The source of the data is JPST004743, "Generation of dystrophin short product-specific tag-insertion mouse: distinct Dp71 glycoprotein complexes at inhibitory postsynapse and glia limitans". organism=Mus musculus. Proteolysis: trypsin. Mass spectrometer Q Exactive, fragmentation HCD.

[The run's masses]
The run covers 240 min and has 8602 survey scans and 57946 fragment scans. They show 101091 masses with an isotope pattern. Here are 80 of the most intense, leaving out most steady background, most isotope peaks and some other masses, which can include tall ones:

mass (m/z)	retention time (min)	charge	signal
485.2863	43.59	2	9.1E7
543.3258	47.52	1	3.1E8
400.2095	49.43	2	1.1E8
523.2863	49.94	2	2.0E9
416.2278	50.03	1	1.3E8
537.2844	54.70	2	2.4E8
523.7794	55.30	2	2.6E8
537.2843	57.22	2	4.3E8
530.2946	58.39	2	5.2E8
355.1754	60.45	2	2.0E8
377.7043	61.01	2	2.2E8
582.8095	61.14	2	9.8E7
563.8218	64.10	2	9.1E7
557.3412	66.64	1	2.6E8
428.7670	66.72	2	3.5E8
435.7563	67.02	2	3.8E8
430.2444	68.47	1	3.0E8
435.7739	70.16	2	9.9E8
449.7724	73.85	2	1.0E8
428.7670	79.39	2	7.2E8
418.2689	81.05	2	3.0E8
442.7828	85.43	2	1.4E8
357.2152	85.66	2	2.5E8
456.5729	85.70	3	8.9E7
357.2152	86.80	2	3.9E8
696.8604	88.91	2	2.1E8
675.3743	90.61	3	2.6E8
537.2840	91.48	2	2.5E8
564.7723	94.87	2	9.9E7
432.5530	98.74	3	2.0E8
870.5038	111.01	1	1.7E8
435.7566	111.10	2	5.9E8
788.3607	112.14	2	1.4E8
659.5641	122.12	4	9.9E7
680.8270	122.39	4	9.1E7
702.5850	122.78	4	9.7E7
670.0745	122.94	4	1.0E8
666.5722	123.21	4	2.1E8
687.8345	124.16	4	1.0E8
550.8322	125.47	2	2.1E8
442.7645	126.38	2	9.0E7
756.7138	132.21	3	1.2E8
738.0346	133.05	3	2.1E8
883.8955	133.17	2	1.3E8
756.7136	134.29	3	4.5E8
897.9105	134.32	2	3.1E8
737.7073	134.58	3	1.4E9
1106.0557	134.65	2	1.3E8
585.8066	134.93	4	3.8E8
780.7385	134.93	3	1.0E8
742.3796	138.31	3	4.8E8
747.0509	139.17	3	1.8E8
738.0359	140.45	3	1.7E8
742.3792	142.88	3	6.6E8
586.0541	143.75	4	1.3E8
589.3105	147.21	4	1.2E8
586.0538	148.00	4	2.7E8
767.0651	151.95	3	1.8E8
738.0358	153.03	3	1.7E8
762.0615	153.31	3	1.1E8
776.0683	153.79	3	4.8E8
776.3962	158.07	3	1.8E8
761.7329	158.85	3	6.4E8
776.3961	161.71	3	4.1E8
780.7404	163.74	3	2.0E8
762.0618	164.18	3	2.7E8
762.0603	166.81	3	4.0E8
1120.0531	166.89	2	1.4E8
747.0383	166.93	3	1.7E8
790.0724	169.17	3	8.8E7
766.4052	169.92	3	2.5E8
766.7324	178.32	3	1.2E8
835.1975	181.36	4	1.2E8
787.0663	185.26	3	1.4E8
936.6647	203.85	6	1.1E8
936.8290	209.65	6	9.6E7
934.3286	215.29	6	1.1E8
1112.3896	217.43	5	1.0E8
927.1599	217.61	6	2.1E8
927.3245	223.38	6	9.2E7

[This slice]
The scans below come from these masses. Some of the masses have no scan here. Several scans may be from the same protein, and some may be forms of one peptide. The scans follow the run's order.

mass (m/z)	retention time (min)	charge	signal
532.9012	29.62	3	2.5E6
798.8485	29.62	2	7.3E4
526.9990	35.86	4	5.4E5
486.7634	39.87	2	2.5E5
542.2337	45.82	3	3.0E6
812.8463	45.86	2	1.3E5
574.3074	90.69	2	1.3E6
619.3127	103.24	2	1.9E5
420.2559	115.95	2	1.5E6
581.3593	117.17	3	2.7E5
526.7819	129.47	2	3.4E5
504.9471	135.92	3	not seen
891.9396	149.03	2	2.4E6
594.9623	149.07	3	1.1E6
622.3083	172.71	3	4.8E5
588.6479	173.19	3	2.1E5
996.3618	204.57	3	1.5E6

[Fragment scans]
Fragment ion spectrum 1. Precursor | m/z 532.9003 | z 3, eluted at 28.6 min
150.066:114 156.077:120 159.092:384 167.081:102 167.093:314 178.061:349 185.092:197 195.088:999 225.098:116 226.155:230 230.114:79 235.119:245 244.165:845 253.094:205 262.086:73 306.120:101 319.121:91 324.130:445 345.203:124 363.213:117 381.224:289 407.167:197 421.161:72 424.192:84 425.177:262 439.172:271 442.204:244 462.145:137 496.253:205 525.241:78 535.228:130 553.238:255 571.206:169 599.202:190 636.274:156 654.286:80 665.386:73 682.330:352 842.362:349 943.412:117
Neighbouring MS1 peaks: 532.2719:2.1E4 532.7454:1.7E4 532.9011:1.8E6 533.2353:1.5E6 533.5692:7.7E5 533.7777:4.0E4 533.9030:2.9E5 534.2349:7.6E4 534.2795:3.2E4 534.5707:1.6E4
Peak annotations: 244.17 is y2, 381.22 is y3, 496.25 is y4, 682.33 is y5, 842.36 is y6, 943.41 is y7, 195.09 is b2, 324.13 is b3, 425.18 is b4, 553.24 is b5, 654.29 is b6, 226.16 is y2-H2O, 363.21 is y3-H2O, 306.12 is b3-H2O, 407.17 is b4-H2O, 535.23 is b5-H2O, 636.27 is b6-H2O, 167.09 is a2, 525.24 is a5, 225.10 is internal DH-CO, 230.11 is internal TQ, 235.12 is internal HP, 253.09 is internal DH, 262.09 is internal TC(cam), 439.17 is internal WDH, 462.15 is internal C(cam)WD, 599.20 is internal C(cam)WDH, 159.09 is immonium W
Putative IDs: {"GHETQTTC(cam)WDHPK": "99%"}

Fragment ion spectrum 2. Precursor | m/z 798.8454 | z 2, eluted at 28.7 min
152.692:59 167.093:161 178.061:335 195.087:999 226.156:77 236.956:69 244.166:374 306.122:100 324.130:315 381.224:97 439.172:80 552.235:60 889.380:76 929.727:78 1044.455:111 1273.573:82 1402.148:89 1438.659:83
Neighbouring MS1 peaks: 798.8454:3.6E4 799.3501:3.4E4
The same neutral mass as scan 1, in a different charge state and at about the same time. Shared peaks include that scan's b2, b3, y2 and y3.
Peak annotations: 244.17 is y2, 381.22 is y3, 1044.46 is y8, 1273.57 is y10, 195.09 is b2, 324.13 is b3, 226.16 is y2-H2O, 306.12 is b3-H2O, 167.09 is a2, 439.17 is internal WDH
Putative IDs: {"GHETQTTC(cam)WDHPK": "90%"}

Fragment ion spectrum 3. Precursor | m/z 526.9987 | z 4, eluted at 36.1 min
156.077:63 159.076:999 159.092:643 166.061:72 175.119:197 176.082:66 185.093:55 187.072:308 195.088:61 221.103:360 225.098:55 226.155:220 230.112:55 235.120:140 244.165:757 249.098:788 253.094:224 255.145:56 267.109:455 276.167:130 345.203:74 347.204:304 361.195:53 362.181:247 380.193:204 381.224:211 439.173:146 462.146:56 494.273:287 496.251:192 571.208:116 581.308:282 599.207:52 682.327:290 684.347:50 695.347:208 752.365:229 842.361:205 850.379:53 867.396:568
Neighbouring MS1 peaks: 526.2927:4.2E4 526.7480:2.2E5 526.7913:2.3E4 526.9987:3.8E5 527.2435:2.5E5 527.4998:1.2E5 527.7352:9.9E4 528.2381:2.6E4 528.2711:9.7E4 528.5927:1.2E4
Peak annotations: 244.17 is y2, 381.22 is y3, 496.25 is y4, 682.33 is y5, 842.36 is y6, 267.11 is b2, 380.19 is b3, 226.16 is y2-H2O, 249.10 is b2-H2O, 362.18 is b3-H2O, 195.09 is internal GH, 225.10 is internal DH-CO, 230.11 is internal TQ, 235.12 is internal HP, 253.09 is internal DH, 439.17 is internal WDH, 462.15 is internal C(cam)WD, 599.21 is internal C(cam)WDH, 159.09 is immonium W
Putative IDs: {"EHLKGHETQTTC(cam)WDHPK at M+1": "90%"}

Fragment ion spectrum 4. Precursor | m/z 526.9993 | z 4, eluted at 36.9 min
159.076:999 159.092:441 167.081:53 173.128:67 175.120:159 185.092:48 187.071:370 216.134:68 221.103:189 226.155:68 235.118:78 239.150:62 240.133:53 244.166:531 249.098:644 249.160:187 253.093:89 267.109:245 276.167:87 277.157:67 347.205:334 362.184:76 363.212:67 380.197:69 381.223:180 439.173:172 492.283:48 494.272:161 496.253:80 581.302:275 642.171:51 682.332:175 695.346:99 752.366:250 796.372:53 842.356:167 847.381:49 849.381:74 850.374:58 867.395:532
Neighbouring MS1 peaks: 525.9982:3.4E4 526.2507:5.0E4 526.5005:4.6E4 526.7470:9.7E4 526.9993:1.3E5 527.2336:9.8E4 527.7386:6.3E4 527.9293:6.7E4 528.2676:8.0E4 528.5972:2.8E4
Peak annotations: 244.17 is y2, 381.22 is y3, 496.25 is y4, 682.33 is y5, 842.36 is y6, 267.11 is b2, 380.20 is b3, 226.16 is y2-H2O, 363.21 is y3-H2O, 249.10 is b2-H2O, 362.18 is b3-H2O, 439.17 is internal WDH, 159.09 is immonium W
Putative IDs: {"EHLKGHETQTTC(cam)WDHPK at M+1": "90%"}

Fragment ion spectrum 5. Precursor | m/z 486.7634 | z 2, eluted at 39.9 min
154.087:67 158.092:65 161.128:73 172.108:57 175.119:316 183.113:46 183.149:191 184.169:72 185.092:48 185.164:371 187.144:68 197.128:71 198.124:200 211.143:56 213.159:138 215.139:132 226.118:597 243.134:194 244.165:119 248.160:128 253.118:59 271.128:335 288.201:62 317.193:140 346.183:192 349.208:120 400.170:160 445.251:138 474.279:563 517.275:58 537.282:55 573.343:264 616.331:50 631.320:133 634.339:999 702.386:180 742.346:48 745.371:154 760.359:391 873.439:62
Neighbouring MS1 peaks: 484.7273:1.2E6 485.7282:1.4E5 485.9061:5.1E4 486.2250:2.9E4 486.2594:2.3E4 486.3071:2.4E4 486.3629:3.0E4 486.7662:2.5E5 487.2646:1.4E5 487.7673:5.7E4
Peak annotations: 317.19 is y3, 517.28 is y5, 631.32 is y6, 760.36 is y7, 873.44 is y8, 213.16 is b2, 172.11 is y1-NH3, 742.35 is y7-H2O, 185.16 is a2
Putative IDs: {"VLENAEGAR(me)": "40%", "VLENAE(me)GAR": "20%"}
These differ only in where the modification sits.

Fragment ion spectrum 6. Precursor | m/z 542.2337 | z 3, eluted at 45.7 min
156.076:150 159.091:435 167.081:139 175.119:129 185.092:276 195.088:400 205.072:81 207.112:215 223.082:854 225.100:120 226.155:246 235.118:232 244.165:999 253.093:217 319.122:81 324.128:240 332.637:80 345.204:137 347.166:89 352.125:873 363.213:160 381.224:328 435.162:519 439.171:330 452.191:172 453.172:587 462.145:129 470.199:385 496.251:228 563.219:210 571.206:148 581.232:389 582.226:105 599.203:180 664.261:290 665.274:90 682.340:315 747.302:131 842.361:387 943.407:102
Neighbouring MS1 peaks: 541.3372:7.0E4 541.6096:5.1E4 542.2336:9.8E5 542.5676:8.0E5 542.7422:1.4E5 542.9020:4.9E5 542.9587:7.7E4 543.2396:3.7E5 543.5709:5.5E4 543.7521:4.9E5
Relative to scan 1, the neutral mass is about 28.00 Da heavier. The peaks in common include scan 1's y2, y3, y4, y6 and y7. Shifted by that mass: that scan's b2 to 223.08, b3 to 352.13, b4 to 453.17, b5 to 581.23.
Peak annotations: 244.17 is y2, 381.22 is y3, 496.25 is y4, 842.36 is y6, 943.41 is y7, 223.08 is b2, 352.13 is b3, 453.17 is b4, 581.23 is b5, 226.16 is y2-H2O, 363.21 is y3-H2O, 205.07 is b2-H2O, 435.16 is b4-H2O, 563.22 is b5-H2O, 332.64 is b6-H2O(2+), 195.09 is a2, 324.13 is a3, 225.10 is internal DH-CO, 235.12 is internal HP, 253.09 is internal DH, 439.17 is internal WDH, 462.15 is internal C(cam)WD, 599.20 is internal C(cam)WDH, 159.09 is immonium W
Putative IDs: {"(fo)-GHETQTTC(cam)WDHPK": "90%"}

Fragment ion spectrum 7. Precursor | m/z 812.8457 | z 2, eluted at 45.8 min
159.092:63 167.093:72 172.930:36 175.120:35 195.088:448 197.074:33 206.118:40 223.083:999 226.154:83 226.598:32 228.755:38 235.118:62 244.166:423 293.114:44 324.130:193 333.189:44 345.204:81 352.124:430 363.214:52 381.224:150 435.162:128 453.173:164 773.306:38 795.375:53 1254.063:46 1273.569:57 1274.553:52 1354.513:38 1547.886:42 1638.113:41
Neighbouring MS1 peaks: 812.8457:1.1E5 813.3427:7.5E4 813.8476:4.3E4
Peak annotations: 244.17 is y2, 381.22 is y3, 1273.57 is y10, 223.08 is b2, 352.12 is b3, 453.17 is b4, 226.15 is y2-H2O, 363.21 is y3-H2O, 435.16 is b4-H2O, 195.09 is a2, 324.13 is a3, 235.12 is internal HP, 159.09 is immonium W
Putative IDs: {"(fo)-GHETQTTC(cam)WDHPK": "40%"}

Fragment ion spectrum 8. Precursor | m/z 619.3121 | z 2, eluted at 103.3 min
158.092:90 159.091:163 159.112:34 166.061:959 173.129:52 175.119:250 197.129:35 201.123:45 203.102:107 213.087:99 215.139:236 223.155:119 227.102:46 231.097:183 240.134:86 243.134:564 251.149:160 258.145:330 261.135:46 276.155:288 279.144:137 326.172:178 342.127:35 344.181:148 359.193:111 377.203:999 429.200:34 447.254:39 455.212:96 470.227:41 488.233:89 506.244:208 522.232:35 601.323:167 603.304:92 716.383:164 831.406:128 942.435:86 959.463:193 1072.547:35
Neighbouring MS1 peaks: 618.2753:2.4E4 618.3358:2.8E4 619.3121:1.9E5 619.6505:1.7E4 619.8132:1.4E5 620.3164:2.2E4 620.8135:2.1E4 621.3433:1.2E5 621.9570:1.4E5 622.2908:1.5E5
Peak annotations: 175.12 is y1, 603.30 is y4, 716.38 is y5, 831.41 is y6, 959.46 is y7, 1072.55 is y8, 166.06 is b1, 279.14 is b2, 522.23 is b4, 158.09 is y1-NH3, 942.44 is y7-NH3, 261.14 is b2-H2O, 251.15 is a2, 159.09 is immonium W
Putative IDs: {"(fo)-HIQDLNWQR": "85%"}

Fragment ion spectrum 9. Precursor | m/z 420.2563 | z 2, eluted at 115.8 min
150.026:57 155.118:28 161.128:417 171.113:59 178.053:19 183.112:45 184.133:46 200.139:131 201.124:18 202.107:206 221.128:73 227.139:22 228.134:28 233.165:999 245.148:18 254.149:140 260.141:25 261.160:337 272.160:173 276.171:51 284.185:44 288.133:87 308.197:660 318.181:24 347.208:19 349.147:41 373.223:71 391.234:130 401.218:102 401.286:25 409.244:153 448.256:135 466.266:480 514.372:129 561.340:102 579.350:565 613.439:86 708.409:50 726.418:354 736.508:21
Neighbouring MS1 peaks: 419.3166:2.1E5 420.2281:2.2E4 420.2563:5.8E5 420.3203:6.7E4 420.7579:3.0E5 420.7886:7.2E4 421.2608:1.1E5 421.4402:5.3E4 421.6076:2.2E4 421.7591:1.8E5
Peak annotations: no assignments
Putative IDs: not identified

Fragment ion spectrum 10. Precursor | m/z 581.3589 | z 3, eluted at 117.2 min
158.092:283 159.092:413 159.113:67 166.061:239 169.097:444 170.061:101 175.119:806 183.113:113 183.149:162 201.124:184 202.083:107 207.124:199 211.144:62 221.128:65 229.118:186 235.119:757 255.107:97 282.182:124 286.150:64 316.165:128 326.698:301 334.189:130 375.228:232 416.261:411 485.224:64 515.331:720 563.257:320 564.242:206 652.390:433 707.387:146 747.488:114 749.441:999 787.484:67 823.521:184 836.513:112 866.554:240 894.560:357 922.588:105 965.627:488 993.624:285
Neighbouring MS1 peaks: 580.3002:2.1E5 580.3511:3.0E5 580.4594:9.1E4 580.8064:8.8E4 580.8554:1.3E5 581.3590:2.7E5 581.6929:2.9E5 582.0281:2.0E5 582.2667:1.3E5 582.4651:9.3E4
Peak annotations: 175.12 is y1, 416.26 is y3, 515.33 is y4, 652.39 is y5, 326.70 is y5(2+), 749.44 is y6, 375.23 is y6(2+), 787.48 is y13(2+), 169.10 is b2, 282.18 is b3, 747.49 is b7, 894.56 is b8, 993.62 is b9, 158.09 is y1-NH3, 286.15 is y2-NH3, 965.63 is a9, 183.15 is internal PI-CO, 207.12 is internal PH-CO, 211.14 is internal PI, 235.12 is internal PH, 316.17 is internal PAF, 334.19 is internal VPH
Putative IDs: {"APILR(me2)PAFVPHVLQR": "85%"}

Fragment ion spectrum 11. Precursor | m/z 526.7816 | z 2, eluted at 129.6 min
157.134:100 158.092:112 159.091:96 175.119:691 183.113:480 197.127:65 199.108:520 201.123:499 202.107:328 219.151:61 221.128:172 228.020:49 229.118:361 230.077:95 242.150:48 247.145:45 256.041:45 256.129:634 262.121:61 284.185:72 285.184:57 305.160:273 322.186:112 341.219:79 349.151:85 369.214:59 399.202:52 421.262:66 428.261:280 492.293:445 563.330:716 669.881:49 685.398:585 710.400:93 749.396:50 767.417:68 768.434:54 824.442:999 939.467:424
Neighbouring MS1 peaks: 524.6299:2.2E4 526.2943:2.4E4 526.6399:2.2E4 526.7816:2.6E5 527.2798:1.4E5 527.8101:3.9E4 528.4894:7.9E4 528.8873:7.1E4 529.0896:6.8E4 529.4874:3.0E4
Peak annotations: 175.12 is y1, 322.19 is y2, 421.26 is y3, 492.29 is y4, 563.33 is y5, 710.40 is y6, 767.42 is y7, 824.44 is y8, 939.47 is y9, 229.12 is b2, 158.09 is y1-NH3, 305.16 is y2-NH3, 201.12 is a2, 219.15 is internal VF-CO, 230.08 is internal DGG, 242.15 is internal AAV, 247.15 is internal VF, 262.12 is internal GGF
Putative IDs: {"LDGGFAAVFR": "99%"}

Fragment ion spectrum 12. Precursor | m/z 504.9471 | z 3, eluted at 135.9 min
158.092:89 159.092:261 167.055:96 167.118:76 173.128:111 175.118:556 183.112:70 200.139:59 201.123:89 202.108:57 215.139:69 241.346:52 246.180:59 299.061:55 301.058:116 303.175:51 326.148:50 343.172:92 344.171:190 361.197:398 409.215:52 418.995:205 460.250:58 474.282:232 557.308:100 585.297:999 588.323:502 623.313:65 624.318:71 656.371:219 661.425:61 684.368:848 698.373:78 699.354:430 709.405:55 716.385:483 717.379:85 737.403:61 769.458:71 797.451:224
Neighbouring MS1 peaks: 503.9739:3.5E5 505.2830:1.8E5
Peak annotations: 175.12 is y1, 361.20 is y2, 474.28 is y3, 588.32 is y4, 716.39 is y5, 343.17 is b3, 585.30 is b5, 684.37 is b6, 797.45 is b7, 158.09 is y1-NH3, 344.17 is y2-NH3, 699.35 is y5-NH3, 326.15 is b3-NH3, 656.37 is a6, 769.46 is a7, 159.09 is immonium W
Putative IDs: {"ADRIEVIQNLWR": "99%"}

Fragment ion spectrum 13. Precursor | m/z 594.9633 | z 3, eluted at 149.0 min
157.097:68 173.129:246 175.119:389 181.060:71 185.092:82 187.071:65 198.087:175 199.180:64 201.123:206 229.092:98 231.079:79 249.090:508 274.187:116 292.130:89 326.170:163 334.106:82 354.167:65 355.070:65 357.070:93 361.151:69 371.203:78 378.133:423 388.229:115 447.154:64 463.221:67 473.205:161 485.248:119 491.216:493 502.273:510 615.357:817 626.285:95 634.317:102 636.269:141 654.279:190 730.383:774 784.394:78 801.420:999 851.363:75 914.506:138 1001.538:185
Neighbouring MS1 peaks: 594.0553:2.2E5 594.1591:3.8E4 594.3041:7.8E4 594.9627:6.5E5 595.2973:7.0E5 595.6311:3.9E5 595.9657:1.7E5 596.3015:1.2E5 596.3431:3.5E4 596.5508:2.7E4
Peak annotations: 175.12 is y1, 274.19 is y2, 388.23 is y3, 502.27 is y4, 615.36 is y5, 730.38 is y6, 801.42 is y7, 914.51 is y8, 1001.54 is y9, 249.09 is b2, 378.13 is b3, 491.22 is b4, 654.28 is b5, 371.20 is y3-NH3, 485.25 is y4-NH3, 784.39 is y7-NH3, 185.09 is b2-CH4SO, 231.08 is b2-H2O, 473.21 is b4-H2O, 636.27 is b5-H2O, 851.36 is b7-H2O, 463.22 is a4, 626.29 is a5, 173.13 is internal SL-CO, 187.07 is internal AD, 201.12 is internal SL, 229.09 is internal NN, 292.13 is internal YQ
Putative IDs: {"M(ox)TELYQSLADLNNVR": "99%"}

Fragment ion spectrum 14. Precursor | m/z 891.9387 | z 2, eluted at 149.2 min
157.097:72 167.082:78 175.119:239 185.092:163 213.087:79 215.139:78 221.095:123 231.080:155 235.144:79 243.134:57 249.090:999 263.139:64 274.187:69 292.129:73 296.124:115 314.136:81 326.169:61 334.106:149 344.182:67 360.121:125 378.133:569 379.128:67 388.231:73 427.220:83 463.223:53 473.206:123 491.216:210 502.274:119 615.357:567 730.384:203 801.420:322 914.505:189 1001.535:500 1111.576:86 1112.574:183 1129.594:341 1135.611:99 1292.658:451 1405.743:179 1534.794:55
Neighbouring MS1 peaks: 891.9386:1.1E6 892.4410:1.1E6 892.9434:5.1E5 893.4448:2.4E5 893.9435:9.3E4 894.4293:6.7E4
The same neutral mass as scan 13, at another charge and at about the same time. Recurring here: scan 13's y2, y3, y4, y5, y6, y7, y8 and y9.
Peak annotations: 175.12 is y1, 274.19 is y2, 388.23 is y3, 502.27 is y4, 615.36 is y5, 730.38 is y6, 801.42 is y7, 914.51 is y8, 1001.54 is y9, 1129.59 is y10, 1292.66 is y11, 1405.74 is y12, 1534.79 is y13, 249.09 is b2, 378.13 is b3, 491.22 is b4, 1111.58 is y10-H2O, 1112.57 is y10-NH3, 185.09 is b2-CH4SO, 231.08 is b2-H2O, 314.14 is b3-CH4SO, 360.12 is b3-H2O, 427.22 is b4-CH4SO, 473.21 is b4-H2O, 221.10 is a2, 463.22 is a4, 215.14 is internal EL-CO, 243.13 is internal EL, 292.13 is internal YQ, 326.17 is internal TEL-H2O, 344.18 is internal TEL
Putative IDs: {"M(ox)TELYQSLADLNNVR": "99%"}

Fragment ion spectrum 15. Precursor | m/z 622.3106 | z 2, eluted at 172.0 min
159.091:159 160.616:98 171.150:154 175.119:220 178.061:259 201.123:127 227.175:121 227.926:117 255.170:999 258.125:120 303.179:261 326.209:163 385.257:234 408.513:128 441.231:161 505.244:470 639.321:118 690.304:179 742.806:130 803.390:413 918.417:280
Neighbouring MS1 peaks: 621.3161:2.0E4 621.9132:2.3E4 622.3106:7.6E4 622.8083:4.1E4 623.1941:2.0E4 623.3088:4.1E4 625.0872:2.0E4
Peak annotations: 175.12 is y1, 303.18 is y2, 690.30 is y5, 803.39 is y6, 918.42 is y7, 255.17 is b2, 326.21 is b3, 441.23 is b4, 227.18 is a2
Putative IDs: {"(fo)-IIADLEEEQR": "90%"}

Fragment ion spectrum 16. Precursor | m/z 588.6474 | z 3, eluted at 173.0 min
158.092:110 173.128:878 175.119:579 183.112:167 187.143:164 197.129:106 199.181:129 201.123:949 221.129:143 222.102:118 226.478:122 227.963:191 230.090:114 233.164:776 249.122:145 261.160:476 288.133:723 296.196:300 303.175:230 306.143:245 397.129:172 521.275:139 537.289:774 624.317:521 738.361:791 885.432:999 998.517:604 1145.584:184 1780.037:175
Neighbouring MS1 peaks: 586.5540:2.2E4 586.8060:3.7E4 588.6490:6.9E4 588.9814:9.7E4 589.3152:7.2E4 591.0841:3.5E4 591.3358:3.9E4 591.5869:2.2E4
Peak annotations: 175.12 is y1, 303.18 is y2, 537.29 is y4, 624.32 is y5, 738.36 is y6, 885.43 is y7, 998.52 is y8, 1145.58 is y9, 201.12 is b2, 158.09 is y1-NH3, 183.11 is b2-H2O, 296.20 is b3-H2O, 173.13 is a2, 221.13 is internal TF-CO, 233.16 is internal LF-CO, 249.12 is internal TF, 261.16 is internal LF, 288.13 is internal FGT-H2O, 306.14 is internal FGT
Putative IDs: {"ISLFGTFLFNSPHQR": "99%"}

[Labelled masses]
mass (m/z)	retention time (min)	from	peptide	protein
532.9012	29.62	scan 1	GHETQTTC(cam)WDHPK	a variant or close relative of Dmd
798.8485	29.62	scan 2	GHETQTTC(cam)WDHPK	a variant or close relative of Dmd
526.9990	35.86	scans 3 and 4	EHLKGHETQTTC(cam)WDHPK at M+1	a variant or close relative of Dmd
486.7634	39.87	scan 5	VLENAEGAR(me) (only a guess)	Hspa9, if the peptide is right
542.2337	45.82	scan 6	(fo)-GHETQTTC(cam)WDHPK	a variant or close relative of Dmd
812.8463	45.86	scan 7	(fo)-GHETQTTC(cam)WDHPK (only a guess)	a variant or close relative of Dmd, if the peptide is right
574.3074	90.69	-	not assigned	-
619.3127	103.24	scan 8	(fo)-HIQDLNWQR	Bcas2
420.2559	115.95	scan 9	not assigned	-
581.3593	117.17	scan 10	APILR(me2)PAFVPHVLQR	Rbm42
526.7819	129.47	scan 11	LDGGFAAVFR	Mettl17
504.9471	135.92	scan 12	ADRIEVIQNLWR	Mettl17
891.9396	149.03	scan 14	M(ox)TELYQSLADLNNVR	Dmd
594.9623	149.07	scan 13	M(ox)TELYQSLADLNNVR	Dmd
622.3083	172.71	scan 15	(fo)-IIADLEEEQR	a variant or close relative of Dmd
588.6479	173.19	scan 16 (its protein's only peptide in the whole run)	ISLFGTFLFNSPHQR	Mtmr10 (rests on one peptide)
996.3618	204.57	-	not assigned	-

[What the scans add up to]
- Scans 1, 2, 3, 4, 6, 13, 14 and 15: 4 peptides of Dystrophin (Dmd, P11531) or of its close relatives. Scan 7 may belong here too.
- Scans 11 and 12: 2 peptides of Ribosome assembly protein METTL17, mitochondrial (Mettl17, Q3U2U7). These scans cover residues 164-173 and 276-287 of its 461 residues.